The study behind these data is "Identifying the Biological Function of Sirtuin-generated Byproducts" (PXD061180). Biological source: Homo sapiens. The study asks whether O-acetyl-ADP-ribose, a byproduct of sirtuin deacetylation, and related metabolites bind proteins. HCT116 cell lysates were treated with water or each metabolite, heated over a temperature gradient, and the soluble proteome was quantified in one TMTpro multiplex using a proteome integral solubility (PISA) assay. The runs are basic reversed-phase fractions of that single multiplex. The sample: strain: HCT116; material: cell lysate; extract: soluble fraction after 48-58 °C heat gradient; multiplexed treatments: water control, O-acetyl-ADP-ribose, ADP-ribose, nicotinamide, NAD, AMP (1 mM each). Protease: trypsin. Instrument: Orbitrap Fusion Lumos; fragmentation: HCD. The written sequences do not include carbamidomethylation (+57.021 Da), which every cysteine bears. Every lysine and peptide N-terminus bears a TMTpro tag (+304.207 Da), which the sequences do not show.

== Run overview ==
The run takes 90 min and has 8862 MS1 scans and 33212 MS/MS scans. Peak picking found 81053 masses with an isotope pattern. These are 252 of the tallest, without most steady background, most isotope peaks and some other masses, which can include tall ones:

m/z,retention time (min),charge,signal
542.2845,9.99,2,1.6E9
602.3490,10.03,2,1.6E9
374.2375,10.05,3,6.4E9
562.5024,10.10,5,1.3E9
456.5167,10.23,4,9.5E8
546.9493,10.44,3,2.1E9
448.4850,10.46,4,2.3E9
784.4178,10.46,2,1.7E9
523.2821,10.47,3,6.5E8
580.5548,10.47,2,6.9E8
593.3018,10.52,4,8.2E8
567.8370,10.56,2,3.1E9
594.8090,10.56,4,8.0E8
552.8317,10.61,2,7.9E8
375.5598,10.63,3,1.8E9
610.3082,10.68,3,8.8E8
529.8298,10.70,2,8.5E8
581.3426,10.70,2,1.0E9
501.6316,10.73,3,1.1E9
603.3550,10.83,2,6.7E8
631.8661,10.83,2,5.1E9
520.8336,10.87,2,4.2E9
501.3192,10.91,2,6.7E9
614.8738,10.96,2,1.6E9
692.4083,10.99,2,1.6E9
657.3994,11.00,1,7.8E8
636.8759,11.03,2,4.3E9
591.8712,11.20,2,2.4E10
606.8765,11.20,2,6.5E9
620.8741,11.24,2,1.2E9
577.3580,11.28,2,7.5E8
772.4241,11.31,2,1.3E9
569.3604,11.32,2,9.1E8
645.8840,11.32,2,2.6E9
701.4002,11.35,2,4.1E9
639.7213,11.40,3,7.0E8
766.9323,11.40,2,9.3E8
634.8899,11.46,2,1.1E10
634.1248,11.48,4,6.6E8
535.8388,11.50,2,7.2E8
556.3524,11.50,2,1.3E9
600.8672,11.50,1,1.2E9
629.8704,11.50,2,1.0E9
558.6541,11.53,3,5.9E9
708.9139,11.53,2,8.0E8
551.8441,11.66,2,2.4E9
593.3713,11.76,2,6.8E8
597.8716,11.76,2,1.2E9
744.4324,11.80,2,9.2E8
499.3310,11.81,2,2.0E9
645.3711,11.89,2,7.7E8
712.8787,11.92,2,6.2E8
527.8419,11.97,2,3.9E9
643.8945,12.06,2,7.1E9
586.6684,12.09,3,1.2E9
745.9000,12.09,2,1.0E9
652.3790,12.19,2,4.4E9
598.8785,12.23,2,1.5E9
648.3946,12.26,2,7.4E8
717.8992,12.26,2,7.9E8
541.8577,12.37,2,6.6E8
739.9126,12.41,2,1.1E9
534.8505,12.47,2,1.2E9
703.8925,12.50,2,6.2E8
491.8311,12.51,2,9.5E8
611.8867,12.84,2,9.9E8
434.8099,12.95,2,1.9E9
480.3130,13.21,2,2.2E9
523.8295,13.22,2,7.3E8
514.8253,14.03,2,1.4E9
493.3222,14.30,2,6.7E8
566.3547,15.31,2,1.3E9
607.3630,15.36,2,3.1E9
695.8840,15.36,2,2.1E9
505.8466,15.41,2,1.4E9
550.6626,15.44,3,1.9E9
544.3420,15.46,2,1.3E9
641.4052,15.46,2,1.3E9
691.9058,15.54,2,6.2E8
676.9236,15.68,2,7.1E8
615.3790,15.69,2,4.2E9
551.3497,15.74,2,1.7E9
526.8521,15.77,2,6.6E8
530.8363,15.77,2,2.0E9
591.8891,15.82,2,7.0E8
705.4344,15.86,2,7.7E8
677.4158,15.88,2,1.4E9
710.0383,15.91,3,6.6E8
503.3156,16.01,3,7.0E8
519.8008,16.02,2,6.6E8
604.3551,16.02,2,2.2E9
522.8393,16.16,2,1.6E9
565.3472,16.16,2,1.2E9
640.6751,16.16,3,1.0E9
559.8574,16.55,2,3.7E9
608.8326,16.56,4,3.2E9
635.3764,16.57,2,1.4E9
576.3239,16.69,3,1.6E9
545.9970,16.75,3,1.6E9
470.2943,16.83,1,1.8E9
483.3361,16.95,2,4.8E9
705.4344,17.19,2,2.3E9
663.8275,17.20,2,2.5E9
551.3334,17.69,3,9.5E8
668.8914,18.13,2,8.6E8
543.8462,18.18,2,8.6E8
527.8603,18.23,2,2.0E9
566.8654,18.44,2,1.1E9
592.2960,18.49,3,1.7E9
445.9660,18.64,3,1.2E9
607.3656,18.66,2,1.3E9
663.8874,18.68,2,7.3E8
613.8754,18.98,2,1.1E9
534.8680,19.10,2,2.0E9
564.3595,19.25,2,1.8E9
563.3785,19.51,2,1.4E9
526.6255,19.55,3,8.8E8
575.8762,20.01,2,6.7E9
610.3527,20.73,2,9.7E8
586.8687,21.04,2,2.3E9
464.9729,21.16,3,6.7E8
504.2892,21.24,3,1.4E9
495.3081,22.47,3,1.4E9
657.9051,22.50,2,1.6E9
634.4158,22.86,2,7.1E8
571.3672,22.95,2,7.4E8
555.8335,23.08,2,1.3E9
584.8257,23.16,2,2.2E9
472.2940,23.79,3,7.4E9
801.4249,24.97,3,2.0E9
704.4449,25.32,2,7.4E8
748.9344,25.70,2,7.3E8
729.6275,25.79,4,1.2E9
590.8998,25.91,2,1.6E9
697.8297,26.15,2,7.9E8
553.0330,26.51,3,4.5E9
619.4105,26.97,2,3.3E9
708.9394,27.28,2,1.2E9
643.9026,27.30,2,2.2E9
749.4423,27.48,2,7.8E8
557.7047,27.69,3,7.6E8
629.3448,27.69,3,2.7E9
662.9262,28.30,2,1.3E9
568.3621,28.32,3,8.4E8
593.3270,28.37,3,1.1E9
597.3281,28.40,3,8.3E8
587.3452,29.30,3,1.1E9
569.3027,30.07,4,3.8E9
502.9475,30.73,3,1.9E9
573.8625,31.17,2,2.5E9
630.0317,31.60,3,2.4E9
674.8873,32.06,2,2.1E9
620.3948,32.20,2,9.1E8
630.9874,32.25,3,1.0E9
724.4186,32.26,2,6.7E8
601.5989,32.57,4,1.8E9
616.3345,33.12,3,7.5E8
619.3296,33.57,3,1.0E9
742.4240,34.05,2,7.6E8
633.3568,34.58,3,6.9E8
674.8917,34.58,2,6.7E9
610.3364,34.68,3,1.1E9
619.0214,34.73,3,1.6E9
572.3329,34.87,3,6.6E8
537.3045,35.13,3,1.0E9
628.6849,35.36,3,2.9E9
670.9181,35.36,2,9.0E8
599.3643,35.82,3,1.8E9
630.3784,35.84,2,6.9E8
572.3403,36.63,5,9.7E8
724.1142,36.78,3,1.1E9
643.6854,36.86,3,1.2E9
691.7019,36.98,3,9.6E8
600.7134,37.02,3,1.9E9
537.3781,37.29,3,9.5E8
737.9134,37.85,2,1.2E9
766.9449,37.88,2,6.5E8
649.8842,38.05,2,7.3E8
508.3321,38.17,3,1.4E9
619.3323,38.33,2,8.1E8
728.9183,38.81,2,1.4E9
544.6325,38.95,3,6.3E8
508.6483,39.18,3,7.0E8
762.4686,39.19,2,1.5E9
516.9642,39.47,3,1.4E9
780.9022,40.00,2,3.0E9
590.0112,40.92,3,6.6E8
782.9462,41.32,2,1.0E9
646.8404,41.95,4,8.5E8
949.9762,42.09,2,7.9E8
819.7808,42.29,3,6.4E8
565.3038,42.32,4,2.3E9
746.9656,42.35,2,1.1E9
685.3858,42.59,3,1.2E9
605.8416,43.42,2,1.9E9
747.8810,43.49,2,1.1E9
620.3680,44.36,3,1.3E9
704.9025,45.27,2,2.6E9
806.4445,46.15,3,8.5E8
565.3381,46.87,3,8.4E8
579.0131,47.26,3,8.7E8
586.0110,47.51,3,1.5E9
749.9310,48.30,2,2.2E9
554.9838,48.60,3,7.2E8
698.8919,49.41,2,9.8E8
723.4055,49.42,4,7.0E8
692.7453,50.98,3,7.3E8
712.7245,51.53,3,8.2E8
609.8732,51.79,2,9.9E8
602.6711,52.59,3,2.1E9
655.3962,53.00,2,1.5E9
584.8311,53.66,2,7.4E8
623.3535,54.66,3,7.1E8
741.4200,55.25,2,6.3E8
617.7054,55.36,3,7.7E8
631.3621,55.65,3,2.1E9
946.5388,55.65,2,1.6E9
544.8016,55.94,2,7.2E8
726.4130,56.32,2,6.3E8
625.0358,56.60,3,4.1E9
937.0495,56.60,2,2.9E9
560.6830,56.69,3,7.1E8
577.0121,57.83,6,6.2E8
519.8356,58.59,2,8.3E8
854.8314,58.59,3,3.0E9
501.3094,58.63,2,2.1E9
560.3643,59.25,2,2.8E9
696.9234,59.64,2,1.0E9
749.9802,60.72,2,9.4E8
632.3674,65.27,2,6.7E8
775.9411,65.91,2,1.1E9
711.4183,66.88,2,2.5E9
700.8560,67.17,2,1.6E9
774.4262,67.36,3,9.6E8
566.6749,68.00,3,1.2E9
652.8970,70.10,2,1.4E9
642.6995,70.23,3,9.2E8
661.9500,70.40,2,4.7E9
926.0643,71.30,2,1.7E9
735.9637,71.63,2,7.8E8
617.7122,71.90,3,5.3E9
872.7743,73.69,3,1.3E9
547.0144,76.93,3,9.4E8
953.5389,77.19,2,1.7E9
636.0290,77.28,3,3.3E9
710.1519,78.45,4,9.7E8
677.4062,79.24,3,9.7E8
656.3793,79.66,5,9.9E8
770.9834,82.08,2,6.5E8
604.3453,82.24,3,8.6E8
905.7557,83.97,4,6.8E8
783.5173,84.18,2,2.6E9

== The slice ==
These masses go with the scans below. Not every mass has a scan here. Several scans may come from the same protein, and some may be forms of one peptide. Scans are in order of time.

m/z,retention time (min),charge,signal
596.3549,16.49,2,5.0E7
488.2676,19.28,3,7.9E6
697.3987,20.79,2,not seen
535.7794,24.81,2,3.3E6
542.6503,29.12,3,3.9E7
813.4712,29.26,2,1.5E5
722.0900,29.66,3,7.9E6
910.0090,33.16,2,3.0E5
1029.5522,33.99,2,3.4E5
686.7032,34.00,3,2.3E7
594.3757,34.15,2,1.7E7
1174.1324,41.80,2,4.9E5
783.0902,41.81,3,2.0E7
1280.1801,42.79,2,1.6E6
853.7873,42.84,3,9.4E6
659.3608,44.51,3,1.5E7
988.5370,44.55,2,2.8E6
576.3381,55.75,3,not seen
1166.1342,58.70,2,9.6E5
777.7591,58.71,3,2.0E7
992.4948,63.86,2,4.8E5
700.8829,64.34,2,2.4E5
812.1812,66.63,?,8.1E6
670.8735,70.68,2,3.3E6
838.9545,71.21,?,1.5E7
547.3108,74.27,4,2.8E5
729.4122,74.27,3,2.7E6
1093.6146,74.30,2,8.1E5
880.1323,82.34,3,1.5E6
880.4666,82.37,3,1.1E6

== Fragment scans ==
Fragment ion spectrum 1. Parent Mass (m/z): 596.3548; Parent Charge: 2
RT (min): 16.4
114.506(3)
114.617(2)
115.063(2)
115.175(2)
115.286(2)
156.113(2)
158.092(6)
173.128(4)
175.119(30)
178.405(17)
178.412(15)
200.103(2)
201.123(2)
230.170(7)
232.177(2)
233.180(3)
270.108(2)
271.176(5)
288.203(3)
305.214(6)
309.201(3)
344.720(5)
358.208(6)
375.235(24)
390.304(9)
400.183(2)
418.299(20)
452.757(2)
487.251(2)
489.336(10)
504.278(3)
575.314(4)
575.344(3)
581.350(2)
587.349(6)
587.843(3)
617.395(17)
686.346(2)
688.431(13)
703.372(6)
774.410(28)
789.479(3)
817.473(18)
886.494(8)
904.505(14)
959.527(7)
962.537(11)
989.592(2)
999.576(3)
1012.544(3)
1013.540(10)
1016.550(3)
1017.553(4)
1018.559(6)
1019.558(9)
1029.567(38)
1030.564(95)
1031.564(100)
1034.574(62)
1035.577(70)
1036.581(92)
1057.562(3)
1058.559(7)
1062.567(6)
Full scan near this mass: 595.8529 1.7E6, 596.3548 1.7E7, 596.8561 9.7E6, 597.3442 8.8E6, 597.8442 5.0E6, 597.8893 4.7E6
Matches: {"IAQAESLR": "very strong"}
Protein: Small ribosomal subunit protein uS3 (RPS3, P23396)
Fragment assignments:
y1-NH3	158.092
y1	175.119
y2-NH3	271.176
y2	288.203
whole tag	305.214
y3-NH3	358.208
y3	375.235
a1	390.304
int(AQAE)	400.183
b1	418.299
y4-NH3	487.251
b2	489.336
y4	504.278
y5	575.314
parent-H2O^2+	587.349
parent-NH3^2+	587.843
b3	617.395
y6-NH3	686.346
b4	688.431
y6	703.372
y7	774.410
a5	789.479
b5	817.473
b6-H2O	886.494
b6	904.505
b7-H2O	999.576

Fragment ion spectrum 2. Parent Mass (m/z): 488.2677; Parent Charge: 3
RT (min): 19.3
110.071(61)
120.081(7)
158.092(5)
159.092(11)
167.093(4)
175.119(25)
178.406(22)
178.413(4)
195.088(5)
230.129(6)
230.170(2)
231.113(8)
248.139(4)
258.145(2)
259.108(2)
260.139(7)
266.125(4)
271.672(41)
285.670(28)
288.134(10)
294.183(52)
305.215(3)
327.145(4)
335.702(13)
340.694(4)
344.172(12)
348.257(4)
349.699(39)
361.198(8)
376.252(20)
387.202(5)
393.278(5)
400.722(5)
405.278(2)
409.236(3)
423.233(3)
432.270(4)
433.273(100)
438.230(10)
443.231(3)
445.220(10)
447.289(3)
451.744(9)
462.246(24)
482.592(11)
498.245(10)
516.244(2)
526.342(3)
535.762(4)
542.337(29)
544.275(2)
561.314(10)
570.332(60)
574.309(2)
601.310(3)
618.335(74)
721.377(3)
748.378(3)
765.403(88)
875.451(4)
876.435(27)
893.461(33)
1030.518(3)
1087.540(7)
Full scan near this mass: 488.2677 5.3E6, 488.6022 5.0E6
Matches: {"AGHQFGVTWR": "very strong"}
Protein: Small ribosomal subunit protein mS39 (PTCD3, Q96EY7)
Fragment assignments:
imm. H	110.071
imm. F	120.081
y1-NH3	158.092
imm. W	159.092
int(GH-CO)	167.093
y1	175.119
int(GH)	195.088
int(GVT)	258.145
int(TW-CO)	260.139
int(HQ)	266.125
b3^2+	285.670
int(TW)	288.134
whole tag	305.215
b4-H2O^2+	340.694
y2-NH3	344.172
a1	348.257
b4^2+	349.699
y2	361.198
b1	376.252
int(VTW)	387.202
a2	405.278
b5^2+	423.233
b2	433.273
y7-H2O^2+	438.230
b6-NH3^2+	443.231
y3-NH3	445.220
b6^2+	451.744
y3	462.246
parent-NH3^3+	482.592
y9-NH3^2+	535.762
a3	542.337
y9^2+	544.275
y4	561.314
b3	570.332
y5-NH3	601.310
y5	618.335
y6-NH3	748.378
y6	765.403
y7-H2O	875.451
y7-NH3	876.435
y7	893.461
y8	1030.518
y9	1087.540

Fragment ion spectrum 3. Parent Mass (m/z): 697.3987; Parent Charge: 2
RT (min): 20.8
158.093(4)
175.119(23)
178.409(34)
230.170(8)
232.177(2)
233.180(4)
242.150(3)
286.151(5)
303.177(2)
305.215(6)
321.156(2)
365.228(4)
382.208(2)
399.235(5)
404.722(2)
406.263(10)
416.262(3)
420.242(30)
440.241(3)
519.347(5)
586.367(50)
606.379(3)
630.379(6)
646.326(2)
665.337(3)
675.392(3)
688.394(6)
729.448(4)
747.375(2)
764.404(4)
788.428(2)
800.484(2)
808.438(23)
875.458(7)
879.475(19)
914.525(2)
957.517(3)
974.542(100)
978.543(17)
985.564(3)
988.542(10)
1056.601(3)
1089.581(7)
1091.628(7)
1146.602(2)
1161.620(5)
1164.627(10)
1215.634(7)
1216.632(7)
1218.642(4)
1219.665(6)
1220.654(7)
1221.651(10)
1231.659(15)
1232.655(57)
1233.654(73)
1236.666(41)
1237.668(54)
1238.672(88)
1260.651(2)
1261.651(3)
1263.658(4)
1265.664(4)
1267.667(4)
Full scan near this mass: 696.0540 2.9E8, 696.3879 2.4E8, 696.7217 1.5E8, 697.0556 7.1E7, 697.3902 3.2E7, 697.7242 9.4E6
Matches: {"TISSDAVLQR": "strong"}
Protein: LLGL scribble cell polarity complex component 2 (LLGL2, Q6P1M3)
Fragment assignments:
y1-NH3	158.093
y1	175.119
y2-NH3	286.151
y2	303.177
whole tag	305.215
y3-NH3	399.235
b1	406.263
y3	416.262
b2	519.347
y5	586.367
b3	606.379
parent-H2O^2+	688.394
y7	788.428
b5	808.438
y8	875.458
b6	879.475
b7	978.543
y9	988.542
b8	1091.628

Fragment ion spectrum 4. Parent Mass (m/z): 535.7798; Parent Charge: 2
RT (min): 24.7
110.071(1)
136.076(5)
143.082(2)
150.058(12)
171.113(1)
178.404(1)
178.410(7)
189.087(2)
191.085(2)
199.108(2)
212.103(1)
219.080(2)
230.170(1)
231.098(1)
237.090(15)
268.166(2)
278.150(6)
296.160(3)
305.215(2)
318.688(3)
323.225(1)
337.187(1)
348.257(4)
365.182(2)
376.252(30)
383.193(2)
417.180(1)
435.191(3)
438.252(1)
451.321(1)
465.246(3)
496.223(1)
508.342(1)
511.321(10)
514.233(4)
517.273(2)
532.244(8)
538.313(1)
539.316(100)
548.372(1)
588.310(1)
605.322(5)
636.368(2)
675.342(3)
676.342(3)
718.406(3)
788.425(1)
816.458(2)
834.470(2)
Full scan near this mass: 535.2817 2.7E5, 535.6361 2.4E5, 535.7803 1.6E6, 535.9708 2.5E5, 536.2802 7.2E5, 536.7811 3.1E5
Matches: {"AYPPTSM": "strong"}
Protein: NAD(P)H-hydrate epimerase (NAXE, Q8NCW5)
Fragment assignments:
imm. Y	136.076
y1	150.058
int(PT-CO)	171.113
int(TS)	189.087
int(PT)	199.108
y2-H2O	219.080
y2	237.090
int(PPT-H2O)	278.150
int(PPT)	296.160
whole tag	305.215
a1	348.257
b1	376.252
int(PPTS)	383.193
y4-H2O	417.180
y4	435.191
a2	511.321
y5-H2O	514.233
y5	532.244
b2	539.316
b3	636.368
b5-H2O	816.458
b5	834.470

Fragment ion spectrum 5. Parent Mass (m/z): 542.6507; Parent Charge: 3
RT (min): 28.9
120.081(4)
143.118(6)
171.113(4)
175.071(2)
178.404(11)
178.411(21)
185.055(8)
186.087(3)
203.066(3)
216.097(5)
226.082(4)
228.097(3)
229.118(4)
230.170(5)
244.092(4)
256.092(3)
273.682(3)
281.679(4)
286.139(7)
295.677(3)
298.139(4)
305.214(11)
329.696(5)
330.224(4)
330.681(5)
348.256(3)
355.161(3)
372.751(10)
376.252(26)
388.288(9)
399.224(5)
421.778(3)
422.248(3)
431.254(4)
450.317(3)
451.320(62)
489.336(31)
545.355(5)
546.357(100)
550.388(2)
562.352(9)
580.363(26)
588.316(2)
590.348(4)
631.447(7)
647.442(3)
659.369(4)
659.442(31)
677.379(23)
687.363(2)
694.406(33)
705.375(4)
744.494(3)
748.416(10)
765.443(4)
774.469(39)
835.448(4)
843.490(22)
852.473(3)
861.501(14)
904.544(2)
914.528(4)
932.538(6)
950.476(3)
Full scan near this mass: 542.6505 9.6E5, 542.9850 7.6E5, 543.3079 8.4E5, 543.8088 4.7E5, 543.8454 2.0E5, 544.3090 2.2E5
Matches: {"ALGLDSANEK": "very strong"}
Protein: Peptidyl-prolyl cis-trans isomerase FKBP5 (FKBP5, Q13451)
Fragment assignments:
int(LG-CO)	143.118
int(LG)	171.113
int(DS-CO)	175.071
int(DS-H2O)	185.055
int(AN)	186.087
int(DS)	203.066
int(NE-CO)	216.097
int(NE-H2O)	226.082
int(LD)	229.118
int(NE)	244.092
y2-H2O^2+	281.679
int(GLD)	286.139
whole tag	305.214
a1	348.256
b1	376.252
int(LGLD)	399.224
y1	451.320
b2	489.336
b3	546.357
y2-H2O	562.352
y2	580.363
a4	631.447
b4	659.442
y3-NH3	677.379
y3	694.406
y4-NH3	748.416
y4	765.443
b5	774.469
y5-NH3	835.448
b6-H2O	843.490
y5	852.473
b6	861.501
a7	904.544
b7-H2O	914.528
b7	932.538
y6-NH3	950.476

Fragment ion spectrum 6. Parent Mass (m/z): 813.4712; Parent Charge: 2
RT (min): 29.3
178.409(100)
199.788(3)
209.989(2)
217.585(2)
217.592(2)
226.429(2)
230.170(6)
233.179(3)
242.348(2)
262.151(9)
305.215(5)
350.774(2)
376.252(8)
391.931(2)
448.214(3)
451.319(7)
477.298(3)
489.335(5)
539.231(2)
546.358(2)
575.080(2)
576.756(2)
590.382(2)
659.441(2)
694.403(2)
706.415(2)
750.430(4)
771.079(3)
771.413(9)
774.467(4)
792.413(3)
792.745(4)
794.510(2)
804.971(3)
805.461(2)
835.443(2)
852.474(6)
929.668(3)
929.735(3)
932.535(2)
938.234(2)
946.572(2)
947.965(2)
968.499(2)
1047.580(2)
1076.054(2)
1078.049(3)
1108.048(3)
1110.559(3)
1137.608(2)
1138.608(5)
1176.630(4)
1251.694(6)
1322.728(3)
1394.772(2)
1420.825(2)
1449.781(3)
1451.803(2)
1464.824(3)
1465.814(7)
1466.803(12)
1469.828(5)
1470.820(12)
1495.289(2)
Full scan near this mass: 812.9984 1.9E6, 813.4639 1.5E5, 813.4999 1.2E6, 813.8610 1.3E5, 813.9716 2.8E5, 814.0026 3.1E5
Same neutral mass as scan 5, at another charge and at about the same time. The peaks in common include scan 5's b2, b3, b4, b5, b7, y1, y3 and y5.
Matches: {"ALGLDSANEK": "strong"}
Protein: Peptidyl-prolyl cis-trans isomerase FKBP5 (FKBP5, Q13451)
Fragment assignments:
whole tag	305.215
b1	376.252
y1	451.319
b2	489.335
b3	546.358
b4	659.441
y3	694.403
b5	774.467
y5-NH3	835.443
y5	852.474
b7	932.535
y8	1137.608

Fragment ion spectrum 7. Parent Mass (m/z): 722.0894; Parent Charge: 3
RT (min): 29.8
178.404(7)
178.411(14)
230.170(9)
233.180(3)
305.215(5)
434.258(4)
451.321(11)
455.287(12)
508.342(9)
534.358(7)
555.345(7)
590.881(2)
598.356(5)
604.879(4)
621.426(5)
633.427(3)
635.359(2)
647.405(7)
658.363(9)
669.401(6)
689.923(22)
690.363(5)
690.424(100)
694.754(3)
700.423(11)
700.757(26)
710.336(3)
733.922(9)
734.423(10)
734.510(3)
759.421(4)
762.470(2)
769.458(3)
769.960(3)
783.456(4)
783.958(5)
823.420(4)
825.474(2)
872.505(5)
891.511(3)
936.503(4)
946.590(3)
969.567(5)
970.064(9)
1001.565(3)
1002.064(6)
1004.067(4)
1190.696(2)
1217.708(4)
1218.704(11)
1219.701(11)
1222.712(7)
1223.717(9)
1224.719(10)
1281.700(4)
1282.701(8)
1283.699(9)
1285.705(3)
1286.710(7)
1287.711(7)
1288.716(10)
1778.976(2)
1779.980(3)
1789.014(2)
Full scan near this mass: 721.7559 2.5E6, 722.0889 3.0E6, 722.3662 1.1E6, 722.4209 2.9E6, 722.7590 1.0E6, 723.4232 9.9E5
Matches: {"KGDLSVEEVM[Oxidation]K isolated at M+1": "strong"}
Protein: Uncharacterized protein KIAA1143 (KIAA1143, Q96AT1)
Fragment assignments:
whole tag	305.215
y1	451.321
b3^2+	455.287
y2-CH4SO	534.358
b5^2+	555.345
y2	598.356
b6^2+	604.879
y3-CH4SO	633.427
b7^2+	669.401
parent-CH4SO^3+	700.423
parent-CH4SO^3+ isotope	700.757
b8^2+	733.922
b8^2+ isotope	734.423
y4-CH4SO	762.470
b9^2+	783.456
b9^2+ isotope	783.958
y5-CH4SO	891.511
y8-CH4SO	1190.696

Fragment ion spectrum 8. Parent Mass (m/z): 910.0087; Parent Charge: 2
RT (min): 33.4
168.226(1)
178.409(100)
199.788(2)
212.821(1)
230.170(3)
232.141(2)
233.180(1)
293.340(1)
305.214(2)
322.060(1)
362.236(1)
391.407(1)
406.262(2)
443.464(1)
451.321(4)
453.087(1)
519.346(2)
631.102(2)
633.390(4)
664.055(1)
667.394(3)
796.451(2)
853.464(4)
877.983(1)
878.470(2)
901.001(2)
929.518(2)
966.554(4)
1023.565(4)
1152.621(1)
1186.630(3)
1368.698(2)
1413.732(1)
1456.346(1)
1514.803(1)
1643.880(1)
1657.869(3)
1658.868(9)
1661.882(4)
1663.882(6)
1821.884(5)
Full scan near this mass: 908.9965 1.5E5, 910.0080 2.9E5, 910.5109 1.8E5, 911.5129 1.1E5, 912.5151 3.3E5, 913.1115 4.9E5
Matches: {"TLNYGLGESEK": "very strong"}
Protein: Protein-lysine N-methyltransferase SMYD4 (SMYD4, Q8IYR2)
Fragment assignments:
whole tag	305.214
b1	406.262
y1	451.321
b2	519.346
b3	633.390
y3	667.394
b4	796.451
b5	853.464
parent-H2O^2+	901.001
b6	966.554
b7	1023.565
b8	1152.621
y8	1186.630
b10	1368.698

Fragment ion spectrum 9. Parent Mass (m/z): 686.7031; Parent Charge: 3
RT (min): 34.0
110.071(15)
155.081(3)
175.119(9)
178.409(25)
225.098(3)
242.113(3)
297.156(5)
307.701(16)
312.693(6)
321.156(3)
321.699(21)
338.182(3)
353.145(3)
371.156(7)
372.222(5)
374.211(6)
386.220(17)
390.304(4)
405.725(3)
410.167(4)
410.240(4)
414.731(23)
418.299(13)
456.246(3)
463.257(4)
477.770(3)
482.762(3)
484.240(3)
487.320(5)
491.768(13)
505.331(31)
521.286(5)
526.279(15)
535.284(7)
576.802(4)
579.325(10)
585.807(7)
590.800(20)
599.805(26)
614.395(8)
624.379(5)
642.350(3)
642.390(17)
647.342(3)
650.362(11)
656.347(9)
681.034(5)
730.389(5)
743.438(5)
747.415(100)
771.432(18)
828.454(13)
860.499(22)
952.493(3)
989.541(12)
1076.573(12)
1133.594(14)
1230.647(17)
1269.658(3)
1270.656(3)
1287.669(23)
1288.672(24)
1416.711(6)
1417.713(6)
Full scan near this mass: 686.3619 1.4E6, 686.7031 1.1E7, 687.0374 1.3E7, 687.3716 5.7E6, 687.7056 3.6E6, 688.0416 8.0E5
Matches: {"LSHEGPGSELPAGALYR": "very strong"}
Protein: Dynactin subunit 1 (DCTN1, Q14203)
Fragment assignments:
imm. H	110.071
int(GP)	155.081
y1	175.119
int(SH)	225.098
int(PGS)	242.113
int(PAGA)	297.156
b3-H2O^2+	312.693
y2-NH3	321.156
b3^2+	321.699
y2	338.182
int(PGSE)	371.156
y7^2+	374.211
b4^2+	386.220
a1	390.304
b5-H2O^2+	405.725
int(PAGAL)	410.240
b5^2+	414.731
b1	418.299
b6^2+	463.257
b7-H2O^2+	482.762
int(PGSEL)	484.240
b2-H2O	487.320
b7^2+	491.768
b2	505.331
b8-H2O^2+	526.279
b8^2+	535.284
y5	579.325
b9-H2O^2+	590.800
b9^2+	599.805
a3	614.395
b3-H2O	624.379
b3	642.390
b10-H2O^2+	647.342
y6	650.362
b10^2+	656.347
parent-NH3^3+	681.034
y7-NH3	730.389
a4	743.438
y7	747.415
b4	771.432
b5	828.454
y8	860.499
y9	989.541
y10	1076.573
y11	1133.594
y12	1230.647
y13-H2O	1269.658
y13-H2O isotope	1270.656
y13	1287.669
y13 isotope	1288.672
y14	1416.711
y14 isotope	1417.713

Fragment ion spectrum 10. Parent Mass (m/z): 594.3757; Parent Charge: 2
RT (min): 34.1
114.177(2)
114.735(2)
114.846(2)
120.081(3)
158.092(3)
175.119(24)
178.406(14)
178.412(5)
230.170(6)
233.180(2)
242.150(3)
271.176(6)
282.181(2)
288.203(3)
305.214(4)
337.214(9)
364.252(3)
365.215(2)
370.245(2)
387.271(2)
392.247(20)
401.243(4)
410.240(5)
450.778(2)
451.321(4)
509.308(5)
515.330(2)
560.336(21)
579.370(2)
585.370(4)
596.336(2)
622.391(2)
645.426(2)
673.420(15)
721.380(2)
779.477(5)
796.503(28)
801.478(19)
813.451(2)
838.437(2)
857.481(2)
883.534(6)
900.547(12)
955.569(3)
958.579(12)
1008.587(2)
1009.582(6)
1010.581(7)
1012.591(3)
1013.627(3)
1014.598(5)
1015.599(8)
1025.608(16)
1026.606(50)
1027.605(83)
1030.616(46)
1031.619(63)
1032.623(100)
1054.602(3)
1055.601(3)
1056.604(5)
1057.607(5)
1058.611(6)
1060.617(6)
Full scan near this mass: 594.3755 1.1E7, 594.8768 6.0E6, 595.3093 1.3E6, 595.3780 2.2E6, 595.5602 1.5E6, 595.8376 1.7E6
Matches: {"SPALQVLR": "very strong"}
Protein: Small ribosomal subunit protein mS39 (PTCD3, Q96EY7)
Fragment assignments:
y1-NH3	158.092
y1	175.119
y2-NH3	271.176
int(PAL)	282.181
y2	288.203
whole tag	305.214
a1	364.252
y3-NH3	370.245
y3	387.271
b1	392.247
int(PALQ)	410.240
int(PALQV)	509.308
y4	515.330
b3	560.336
parent-H2O^2+	585.370
int(PALQVL)	622.391
a4	645.426
b4	673.420
y7-NH3	779.477
y7	796.503
b5	801.478
b6	900.547
b7	1013.627

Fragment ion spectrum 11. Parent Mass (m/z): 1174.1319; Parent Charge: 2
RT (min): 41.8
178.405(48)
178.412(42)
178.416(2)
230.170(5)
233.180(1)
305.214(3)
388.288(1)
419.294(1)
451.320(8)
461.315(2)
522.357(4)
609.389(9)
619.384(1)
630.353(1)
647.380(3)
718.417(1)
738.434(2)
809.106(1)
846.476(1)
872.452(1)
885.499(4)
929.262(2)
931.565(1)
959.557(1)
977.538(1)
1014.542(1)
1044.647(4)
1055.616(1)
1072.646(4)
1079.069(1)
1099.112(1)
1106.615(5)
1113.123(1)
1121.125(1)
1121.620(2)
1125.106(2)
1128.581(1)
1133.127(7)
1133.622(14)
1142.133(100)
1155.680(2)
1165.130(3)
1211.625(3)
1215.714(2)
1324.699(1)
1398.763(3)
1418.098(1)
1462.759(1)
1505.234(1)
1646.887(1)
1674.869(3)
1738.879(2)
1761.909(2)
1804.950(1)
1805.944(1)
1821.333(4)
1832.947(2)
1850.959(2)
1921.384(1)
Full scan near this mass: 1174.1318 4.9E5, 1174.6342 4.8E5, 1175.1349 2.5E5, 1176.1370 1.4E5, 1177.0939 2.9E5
Matches: {"RGEAQLLM[Oxidation]NEFESAK": "very strong"}
Protein: Peptidyl-prolyl cis-trans isomerase FKBP5 (FKBP5, Q13451)
Fragment assignments:
whole tag	305.214
y1	451.320
b1	461.315
y2	522.357
y3	609.389
a3	619.384
b3-NH3	630.353
b3	647.380
b4	718.417
y4	738.434
b5	846.476
y5	885.499
a6	931.565
b6	959.557
y6	1014.542
a7	1044.647
b7-NH3	1055.616
b7	1072.646
y7	1128.581
parent-CH4SO^2+	1142.133
b8-CH4SO	1155.680
parent-H2O^2+	1165.130
y8-CH4SO	1211.625
y9-CH4SO	1324.699
b10-CH4SO	1398.763
b10	1462.759
b12-CH4SO	1674.869
b12	1738.879
b13-CH4SO	1761.909
b14-CH4SO	1832.947

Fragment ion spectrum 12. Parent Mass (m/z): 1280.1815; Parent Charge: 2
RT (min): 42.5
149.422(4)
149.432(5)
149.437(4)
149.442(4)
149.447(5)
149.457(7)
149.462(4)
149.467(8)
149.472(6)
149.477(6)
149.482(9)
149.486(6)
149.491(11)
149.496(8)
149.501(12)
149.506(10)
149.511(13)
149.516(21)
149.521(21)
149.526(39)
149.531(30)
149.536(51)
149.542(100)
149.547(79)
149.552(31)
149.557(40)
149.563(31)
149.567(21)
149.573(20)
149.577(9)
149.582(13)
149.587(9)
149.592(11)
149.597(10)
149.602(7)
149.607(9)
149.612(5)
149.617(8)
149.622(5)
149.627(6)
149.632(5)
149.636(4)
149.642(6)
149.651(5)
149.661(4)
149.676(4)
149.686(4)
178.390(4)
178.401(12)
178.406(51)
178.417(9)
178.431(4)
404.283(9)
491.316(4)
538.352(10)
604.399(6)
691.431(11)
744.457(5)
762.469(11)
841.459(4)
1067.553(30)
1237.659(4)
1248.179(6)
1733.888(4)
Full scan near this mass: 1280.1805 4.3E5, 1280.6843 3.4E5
Matches: {"VSLSAPM[Oxidation]TTNGLPESTDSK": "strong"}
Protein: Serine/threonine-protein phosphatase 4 regulatory subunit 2 (PPP4R2, Q9NY27)
Fragment assignments:
b1	404.283
b2	491.316
y2	538.352
b3	604.399
b4	691.431
b5-H2O	744.457
b5	762.469
y5	841.459
y7	1067.553
y9	1237.659
parent-CH4SO^2+	1248.179
y14-CH4SO	1733.888

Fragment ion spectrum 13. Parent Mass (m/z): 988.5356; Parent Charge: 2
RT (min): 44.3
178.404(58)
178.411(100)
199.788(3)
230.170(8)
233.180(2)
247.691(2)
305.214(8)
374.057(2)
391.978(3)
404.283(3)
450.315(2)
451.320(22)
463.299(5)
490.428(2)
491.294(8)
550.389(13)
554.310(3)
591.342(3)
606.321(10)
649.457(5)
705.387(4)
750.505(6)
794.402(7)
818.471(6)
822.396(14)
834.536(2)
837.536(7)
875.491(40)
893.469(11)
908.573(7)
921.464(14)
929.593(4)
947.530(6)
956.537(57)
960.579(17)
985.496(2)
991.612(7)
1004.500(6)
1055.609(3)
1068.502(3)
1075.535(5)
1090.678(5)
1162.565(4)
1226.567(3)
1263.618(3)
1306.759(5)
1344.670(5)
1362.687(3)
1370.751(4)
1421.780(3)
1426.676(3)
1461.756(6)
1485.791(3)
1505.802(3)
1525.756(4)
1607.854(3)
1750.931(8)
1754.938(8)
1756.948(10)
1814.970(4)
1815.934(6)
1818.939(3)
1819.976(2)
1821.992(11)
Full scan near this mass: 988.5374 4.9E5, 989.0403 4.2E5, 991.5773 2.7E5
Matches: {"WDSEVM[Oxidation]ASTVVK": "very strong"}
Protein: NAD(P)H-hydrate epimerase (NAXE, Q8NCW5)
Fragment assignments:
whole tag	305.214
y1	451.320
a1	463.299
b1	491.294
y2	550.389
b2	606.321
y3	649.457
y4	750.505
a4	794.402
b4	822.396
y5	837.536
a5	893.469
y6	908.573
b5	921.464
parent-CH4SO^2+	956.537
y7-CH4SO	991.612
b6-CH4SO	1004.500
y7	1055.609
b6	1068.502
b7-CH4SO	1075.535
y8-CH4SO	1090.678
b8-CH4SO	1162.565
b8	1226.567
b9-CH4SO	1263.618
y10-CH4SO	1306.759
b10-CH4SO	1362.687
y10	1370.751
y11-CH4SO	1421.780
b10	1426.676
b11-CH4SO	1461.756
y11	1485.791
b11	1525.756

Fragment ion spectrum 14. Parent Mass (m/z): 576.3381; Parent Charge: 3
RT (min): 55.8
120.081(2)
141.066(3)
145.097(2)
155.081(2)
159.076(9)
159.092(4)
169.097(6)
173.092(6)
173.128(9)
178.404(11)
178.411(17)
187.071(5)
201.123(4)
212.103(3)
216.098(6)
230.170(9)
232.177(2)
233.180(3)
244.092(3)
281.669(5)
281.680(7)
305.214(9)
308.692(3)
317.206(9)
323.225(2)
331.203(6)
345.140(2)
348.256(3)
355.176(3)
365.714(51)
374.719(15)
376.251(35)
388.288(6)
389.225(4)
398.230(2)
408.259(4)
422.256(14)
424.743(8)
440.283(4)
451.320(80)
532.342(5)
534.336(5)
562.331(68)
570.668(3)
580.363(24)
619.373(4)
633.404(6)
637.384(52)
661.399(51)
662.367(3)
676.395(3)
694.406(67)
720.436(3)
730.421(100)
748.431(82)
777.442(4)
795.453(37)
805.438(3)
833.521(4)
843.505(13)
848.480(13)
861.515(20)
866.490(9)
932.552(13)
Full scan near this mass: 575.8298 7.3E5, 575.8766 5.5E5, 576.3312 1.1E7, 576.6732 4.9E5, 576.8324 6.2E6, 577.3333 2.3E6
Matches: {"AWVSLATGGEK": "very strong"}
Protein: Coatomer subunit epsilon (COPE, O14579)
Fragment assignments:
int(TG-H2O)	141.066
int(AT-CO)	145.097
int(AT-H2O)	155.081
int(TG)	159.076
imm. W	159.092
int(AT)	173.092
int(SL-CO)	173.128
int(GE)	187.071
int(SL)	201.123
int(TGG)	216.098
int(GGE)	244.092
y2-H2O^2+	281.680
whole tag	305.214
int(TGGE)	345.140
a1	348.256
b1	376.251
y5-H2O^2+	389.225
y5^2+	398.230
y6-H2O^2+	424.743
y1	451.320
a2	534.336
b2	562.331
y2	580.363
y3-H2O	619.373
a3	633.404
y3	637.384
b3	661.399
y4-H2O	676.395
y4	694.406
a4	720.436
b4-H2O	730.421
b4	748.431
y5-H2O	777.442
y5	795.453
a5	833.521
b5-H2O	843.505
y6-H2O	848.480
b5	861.515
y6	866.490
b6	932.552

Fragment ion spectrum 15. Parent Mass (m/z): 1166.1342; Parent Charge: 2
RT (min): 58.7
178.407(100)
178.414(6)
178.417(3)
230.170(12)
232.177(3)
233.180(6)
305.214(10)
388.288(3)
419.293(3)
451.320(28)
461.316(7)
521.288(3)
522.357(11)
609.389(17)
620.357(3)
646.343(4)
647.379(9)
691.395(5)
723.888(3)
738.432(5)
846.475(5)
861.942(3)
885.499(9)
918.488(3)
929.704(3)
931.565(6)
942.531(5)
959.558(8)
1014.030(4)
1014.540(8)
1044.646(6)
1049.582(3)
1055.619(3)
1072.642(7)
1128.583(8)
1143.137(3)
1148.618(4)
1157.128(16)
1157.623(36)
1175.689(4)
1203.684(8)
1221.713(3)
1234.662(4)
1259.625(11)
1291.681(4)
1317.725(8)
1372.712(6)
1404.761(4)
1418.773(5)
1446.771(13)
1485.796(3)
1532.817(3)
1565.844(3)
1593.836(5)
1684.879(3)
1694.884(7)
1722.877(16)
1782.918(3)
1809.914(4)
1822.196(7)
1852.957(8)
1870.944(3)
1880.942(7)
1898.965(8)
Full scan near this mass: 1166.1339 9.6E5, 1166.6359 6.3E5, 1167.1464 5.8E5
Relative to scan 11, the neutral mass is about 16.00 Da lighter. The peaks in common include that scan's b7, y1, y2, y3, y4, y5, y6 and y7. Shifted by that mass: scan 11's b10 to 1446.771, b12 to 1722.877.
Matches: {"RGEAQLLMNEFESAK": "very strong"}
Protein: Peptidyl-prolyl cis-trans isomerase FKBP5 (FKBP5, Q13451)
Fragment assignments:
whole tag	305.214
y1	451.320
b1	461.316
y2	522.357
y3	609.389
b3	647.379
b10^2+	723.888
y4	738.432
b5	846.475
b12^2+	861.942
y5	885.499
a6	931.565
b6-NH3	942.531
b6	959.558
y6	1014.540
a7	1044.646
b7-NH3	1055.619
b7	1072.642
y7	1128.583
parent-H2O^2+	1157.128
parent-NH3^2+	1157.623
a8	1175.689
b8	1203.684
y8	1259.625
b9	1317.725
y9	1372.712
a10	1418.773
b10	1446.771
y10	1485.796
a11	1565.844
b11	1593.836
y12	1684.879
a12	1694.884
b12	1722.877
b13	1809.914
y14-H2O	1852.957
y14	1870.944
b14	1880.942

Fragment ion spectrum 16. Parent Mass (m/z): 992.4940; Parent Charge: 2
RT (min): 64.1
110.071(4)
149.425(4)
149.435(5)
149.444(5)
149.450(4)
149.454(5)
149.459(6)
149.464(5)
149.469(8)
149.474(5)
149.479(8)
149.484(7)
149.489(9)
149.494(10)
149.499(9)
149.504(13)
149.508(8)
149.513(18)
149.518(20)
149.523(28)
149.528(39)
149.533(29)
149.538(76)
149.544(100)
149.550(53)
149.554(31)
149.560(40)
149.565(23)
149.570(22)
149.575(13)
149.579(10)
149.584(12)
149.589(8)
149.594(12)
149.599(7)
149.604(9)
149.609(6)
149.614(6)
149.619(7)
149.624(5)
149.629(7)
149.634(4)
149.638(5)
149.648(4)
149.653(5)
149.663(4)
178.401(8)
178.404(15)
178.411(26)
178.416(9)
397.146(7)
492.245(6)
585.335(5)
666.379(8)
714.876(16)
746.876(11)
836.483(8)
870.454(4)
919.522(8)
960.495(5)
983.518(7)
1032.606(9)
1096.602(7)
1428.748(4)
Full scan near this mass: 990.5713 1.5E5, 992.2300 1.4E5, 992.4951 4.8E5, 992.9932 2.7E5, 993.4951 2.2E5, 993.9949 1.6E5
Matches: {"FVDGLM[Oxidation]IHSGDPVNY": "very weak"}
Protein: Small ribosomal subunit protein uS3 (RPS3, P23396), if the peptide is right
Fragment assignments:
imm. H	110.071
y4	492.245
b3	666.379
b11^2+	746.876
b5	836.483
b6-CH4SO	919.522
parent-CH4SO^2+	960.495
b6	983.518
b7-CH4SO	1032.606
b7	1096.602
b11-CH4SO	1428.748

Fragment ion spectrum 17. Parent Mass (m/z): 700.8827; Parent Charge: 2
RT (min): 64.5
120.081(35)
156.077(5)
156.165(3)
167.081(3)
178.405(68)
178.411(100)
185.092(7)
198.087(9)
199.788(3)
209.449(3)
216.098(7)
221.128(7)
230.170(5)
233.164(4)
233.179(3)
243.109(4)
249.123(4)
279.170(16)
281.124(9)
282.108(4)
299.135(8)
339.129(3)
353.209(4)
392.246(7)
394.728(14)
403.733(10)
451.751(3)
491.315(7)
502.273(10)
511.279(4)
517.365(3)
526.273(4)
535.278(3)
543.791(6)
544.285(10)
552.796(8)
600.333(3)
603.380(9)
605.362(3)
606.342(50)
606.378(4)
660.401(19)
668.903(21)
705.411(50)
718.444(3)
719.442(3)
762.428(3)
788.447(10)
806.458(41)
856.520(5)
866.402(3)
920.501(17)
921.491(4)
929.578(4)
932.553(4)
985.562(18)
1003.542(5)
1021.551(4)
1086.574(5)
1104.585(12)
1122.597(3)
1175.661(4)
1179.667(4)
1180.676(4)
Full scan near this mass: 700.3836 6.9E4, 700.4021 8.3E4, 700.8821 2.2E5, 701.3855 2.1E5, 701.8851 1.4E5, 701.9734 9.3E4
Matches: {"SVDVTNTTFL": "very strong"}
Protein: Coatomer subunit epsilon (COPE, O14579)
Fragment assignments:
imm. F	120.081
y2	279.170
b1	392.246
b2	491.315
b3	606.342
b4	705.411
b5-H2O	788.447
b5	806.458
b6	920.501
b7-H2O	1003.542
b7	1021.551
b8-H2O	1104.585
b8	1122.597

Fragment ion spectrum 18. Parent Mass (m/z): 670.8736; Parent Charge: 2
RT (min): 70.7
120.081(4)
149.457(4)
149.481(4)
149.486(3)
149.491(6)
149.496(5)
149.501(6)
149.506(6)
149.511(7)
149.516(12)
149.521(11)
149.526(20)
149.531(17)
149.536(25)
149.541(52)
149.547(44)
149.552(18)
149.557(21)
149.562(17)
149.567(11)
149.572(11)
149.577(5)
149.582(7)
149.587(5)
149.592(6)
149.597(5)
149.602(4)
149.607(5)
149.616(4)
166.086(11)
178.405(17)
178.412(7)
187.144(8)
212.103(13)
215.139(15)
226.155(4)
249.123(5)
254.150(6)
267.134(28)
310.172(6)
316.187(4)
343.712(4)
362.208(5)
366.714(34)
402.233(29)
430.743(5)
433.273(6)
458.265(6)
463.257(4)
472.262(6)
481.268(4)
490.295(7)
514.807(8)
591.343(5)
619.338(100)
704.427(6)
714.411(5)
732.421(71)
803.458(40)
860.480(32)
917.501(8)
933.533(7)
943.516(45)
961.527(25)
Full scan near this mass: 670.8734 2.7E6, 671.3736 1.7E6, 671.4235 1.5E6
Matches: {"GAGELAGTLTF": "very strong"}
Protein: Zinc finger protein 385A (ZNF385A, Q96PM9)
Fragment assignments:
imm. F	120.081
y1	166.086
int(TL-CO)	187.144
int(TL)	215.139
y2-H2O	249.123
y2	267.134
int(TLT)	316.187
y3-H2O	362.208
b2	433.273
y4-H2O	463.257
y4	481.268
b3	490.295
a4	591.343
b4	619.338
a5	704.427
b5-H2O	714.411
b5	732.421
b6	803.458
b7	860.480
a8	933.533
b8-H2O	943.516
b8	961.527

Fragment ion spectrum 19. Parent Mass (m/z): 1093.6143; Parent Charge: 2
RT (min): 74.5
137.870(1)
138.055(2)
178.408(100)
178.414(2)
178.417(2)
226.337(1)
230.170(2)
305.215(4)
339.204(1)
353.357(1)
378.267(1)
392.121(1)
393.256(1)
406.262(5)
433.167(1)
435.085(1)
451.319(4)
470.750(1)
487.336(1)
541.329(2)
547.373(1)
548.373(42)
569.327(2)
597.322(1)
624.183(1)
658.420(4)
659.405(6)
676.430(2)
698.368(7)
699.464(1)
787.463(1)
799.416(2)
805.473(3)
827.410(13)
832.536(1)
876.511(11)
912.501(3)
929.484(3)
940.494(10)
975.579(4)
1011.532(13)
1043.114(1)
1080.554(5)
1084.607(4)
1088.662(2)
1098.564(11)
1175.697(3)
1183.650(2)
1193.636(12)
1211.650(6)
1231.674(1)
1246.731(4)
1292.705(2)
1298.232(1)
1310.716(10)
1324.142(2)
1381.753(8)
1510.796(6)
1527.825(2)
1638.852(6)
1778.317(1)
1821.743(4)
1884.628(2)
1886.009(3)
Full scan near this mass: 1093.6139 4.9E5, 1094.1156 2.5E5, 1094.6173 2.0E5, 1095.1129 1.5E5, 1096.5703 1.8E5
Matches: {"TYEEIASLVAEQPK": "very strong"}
Protein: Sorting nexin-9 (SNX9, Q9Y5X1)
Fragment assignments:
whole tag	305.215
a1	378.267
b1	406.262
y1	451.319
a2	541.329
y2	548.373
b2	569.327
y3-H2O	658.420
y3-NH3	659.405
y3	676.430
b3	698.368
y4-H2O	787.463
a4	799.416
y4	805.473
b4	827.410
y5	876.511
a5	912.501
b5	940.494
y6	975.579
b6	1011.532
b7-H2O	1080.554
parent-H2O^2+	1084.607
y7	1088.662
b7	1098.564
y8	1175.697
a8	1183.650
b8-H2O	1193.636
b8	1211.650
y9	1246.731
b9-H2O	1292.705
b9	1310.716
b10	1381.753
b11	1510.796
b12	1638.852

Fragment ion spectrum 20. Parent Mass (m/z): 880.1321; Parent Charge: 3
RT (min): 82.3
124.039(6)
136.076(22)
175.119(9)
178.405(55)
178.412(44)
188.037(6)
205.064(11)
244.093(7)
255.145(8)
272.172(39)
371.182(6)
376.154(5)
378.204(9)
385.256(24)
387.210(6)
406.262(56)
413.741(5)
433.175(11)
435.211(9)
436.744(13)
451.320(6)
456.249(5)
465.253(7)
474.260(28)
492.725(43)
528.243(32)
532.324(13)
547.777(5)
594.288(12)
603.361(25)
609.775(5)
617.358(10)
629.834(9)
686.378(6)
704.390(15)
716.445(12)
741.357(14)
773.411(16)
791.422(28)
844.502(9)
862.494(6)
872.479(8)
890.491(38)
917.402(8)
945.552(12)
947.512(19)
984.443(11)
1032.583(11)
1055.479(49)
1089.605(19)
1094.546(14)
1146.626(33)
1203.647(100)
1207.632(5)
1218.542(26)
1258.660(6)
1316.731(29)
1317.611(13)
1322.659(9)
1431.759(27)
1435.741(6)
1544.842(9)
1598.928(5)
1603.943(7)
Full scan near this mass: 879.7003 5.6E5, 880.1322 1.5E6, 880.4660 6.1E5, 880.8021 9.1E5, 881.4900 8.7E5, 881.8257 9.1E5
Matches: {"TPGGSSVGM[Oxidation]LDLGGGSTQIAFLPR": "very strong"}
Protein: Ectonucleoside triphosphate diphosphohydrolase 6 (ENTPD6, O75354)
Fragment assignments:
y1	175.119
int(GM[Oxidation])	205.064
y2-NH3	255.145
y2	272.172
int(M[Oxidation]LD)	376.154
y3	385.256
b1	406.262
int(GM[Oxidation]LD)	433.175
y4	532.324
y5	603.361
b4	617.358
b5-H2O	686.378
b5	704.390
y6	716.445
b6-H2O	773.411
b6	791.422
y7	844.502
a7	862.494
b7-H2O	872.479
b7	890.491
y8	945.552
b8	947.512
y9	1032.583
y10	1089.605
b9	1094.546
y11	1146.626
y12	1203.647
b10	1207.632
b11-CH4SO	1258.660
y13	1316.731
b11	1322.659
y14	1431.759
b12	1435.741
y15	1544.842

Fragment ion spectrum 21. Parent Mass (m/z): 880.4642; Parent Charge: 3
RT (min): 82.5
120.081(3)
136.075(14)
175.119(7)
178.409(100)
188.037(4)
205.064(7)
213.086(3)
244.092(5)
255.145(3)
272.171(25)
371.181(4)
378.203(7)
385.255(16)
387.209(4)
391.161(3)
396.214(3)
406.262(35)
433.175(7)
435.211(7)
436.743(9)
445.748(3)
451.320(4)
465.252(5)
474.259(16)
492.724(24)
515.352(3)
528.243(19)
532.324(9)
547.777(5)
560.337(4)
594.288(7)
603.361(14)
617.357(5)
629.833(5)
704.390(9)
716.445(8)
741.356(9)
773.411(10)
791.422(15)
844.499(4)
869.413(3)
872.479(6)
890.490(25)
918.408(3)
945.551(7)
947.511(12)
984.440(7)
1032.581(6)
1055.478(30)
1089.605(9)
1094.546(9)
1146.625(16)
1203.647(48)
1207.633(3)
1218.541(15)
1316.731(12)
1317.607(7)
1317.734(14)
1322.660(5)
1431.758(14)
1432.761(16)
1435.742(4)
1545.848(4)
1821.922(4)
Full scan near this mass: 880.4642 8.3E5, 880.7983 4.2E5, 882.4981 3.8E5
Matches: {"TPGGSSVGM[Oxidation]LDLGGGSTQIAFLPR isolated at M+1": "very strong"}
Protein: Ectonucleoside triphosphate diphosphohydrolase 6 (ENTPD6, O75354)
Fragment assignments:
imm. F	120.081
y1	175.119
int(GM[Oxidation])	205.064
y2-NH3	255.145
y2	272.171
y3	385.255
int(SVGM[Oxidation])	391.161
b1	406.262
int(GM[Oxidation]LD)	433.175
y4	532.324
b3	560.337
y5	603.361
b4	617.357
b5	704.390
y6	716.445
b6-H2O	773.411
b6	791.422
y7	844.499
b7-H2O	872.479
b7	890.490
y8	945.551
b8	947.511
y9	1032.581
y10	1089.605
b9	1094.546
y11	1146.625
y12	1203.647
b10	1207.633
y13	1316.731
y13 isotope	1317.734
b11	1322.660
y14	1431.758
y14 isotope	1432.761
b12	1435.742

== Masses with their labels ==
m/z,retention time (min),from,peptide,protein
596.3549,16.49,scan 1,IAQAESLR,RPS3
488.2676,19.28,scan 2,AGHQFGVTWR,PTCD3
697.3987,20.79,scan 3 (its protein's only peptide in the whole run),TISSDAVLQR,LLGL2 (rests on one peptide)
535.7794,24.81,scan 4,AYPPTSM,NAXE
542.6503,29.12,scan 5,ALGLDSANEK,FKBP5
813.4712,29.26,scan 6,ALGLDSANEK,FKBP5
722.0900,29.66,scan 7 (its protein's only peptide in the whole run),KGDLSVEEVM[Oxidation]K isolated at M+1,KIAA1143 (rests on one peptide)
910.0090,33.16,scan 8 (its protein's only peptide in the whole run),TLNYGLGESEK,SMYD4 (rests on one peptide)
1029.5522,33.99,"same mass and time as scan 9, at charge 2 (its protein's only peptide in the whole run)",LSHEGPGSELPAGALYR,DCTN1 (rests on one peptide)
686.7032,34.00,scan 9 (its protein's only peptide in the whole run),LSHEGPGSELPAGALYR,DCTN1 (rests on one peptide)
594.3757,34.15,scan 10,SPALQVLR,PTCD3
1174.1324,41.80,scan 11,RGEAQLLM[Oxidation]NEFESAK,FKBP5
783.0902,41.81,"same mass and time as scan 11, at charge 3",RGEAQLLM[Oxidation]NEFESAK,FKBP5
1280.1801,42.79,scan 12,VSLSAPM[Oxidation]TTNGLPESTDSK,PPP4R2
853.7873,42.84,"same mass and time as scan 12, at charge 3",VSLSAPM[Oxidation]TTNGLPESTDSK,PPP4R2
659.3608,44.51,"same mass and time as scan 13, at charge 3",WDSEVM[Oxidation]ASTVVK,NAXE
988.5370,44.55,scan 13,WDSEVM[Oxidation]ASTVVK,NAXE
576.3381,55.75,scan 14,AWVSLATGGEK,COPE
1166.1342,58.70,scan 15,RGEAQLLMNEFESAK,FKBP5
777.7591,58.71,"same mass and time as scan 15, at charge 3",RGEAQLLMNEFESAK,FKBP5
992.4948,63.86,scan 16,FVDGLM[Oxidation]IHSGDPVNY (only a guess),"RPS3, if the peptide is right"
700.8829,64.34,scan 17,SVDVTNTTFL,COPE
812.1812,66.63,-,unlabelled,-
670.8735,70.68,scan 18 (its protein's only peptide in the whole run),GAGELAGTLTF,ZNF385A (rests on one peptide)
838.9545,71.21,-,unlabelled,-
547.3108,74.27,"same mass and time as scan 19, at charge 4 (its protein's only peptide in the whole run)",TYEEIASLVAEQPK,SNX9 (rests on one peptide)
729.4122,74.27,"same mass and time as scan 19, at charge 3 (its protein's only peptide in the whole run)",TYEEIASLVAEQPK,SNX9 (rests on one peptide)
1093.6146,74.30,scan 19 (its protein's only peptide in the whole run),TYEEIASLVAEQPK,SNX9 (rests on one peptide)
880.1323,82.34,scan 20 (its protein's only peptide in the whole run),TPGGSSVGM[Oxidation]LDLGGGSTQIAFLPR,ENTPD6 (rests on one peptide)
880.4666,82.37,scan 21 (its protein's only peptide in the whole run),TPGGSSVGM[Oxidation]LDLGGGSTQIAFLPR isolated at M+1,ENTPD6 (rests on one peptide)

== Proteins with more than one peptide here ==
- Scans 2 and 10: 2 peptides of Small ribosomal subunit protein mS39 (PTCD3, Q96EY7). These scans cover residues 230-239 and 351-358 of its 689 residues.
- Scans 4 and 13: 2 peptides of NAD(P)H-hydrate epimerase (NAXE, Q8NCW5). These scans cover residues 47-58 and 98-104 of its 288 residues.
- Scans 5, 6, 11 and 15: 2 peptides of Peptidyl-prolyl cis-trans isomerase FKBP5 (FKBP5, Q13451). These scans cover residues 343-352 and 357-371 of its 457 residues.
- Scans 14 and 17: 2 peptides of Coatomer subunit epsilon (COPE, O14579). These scans cover residues 111-120 and 187-197 of its 308 residues.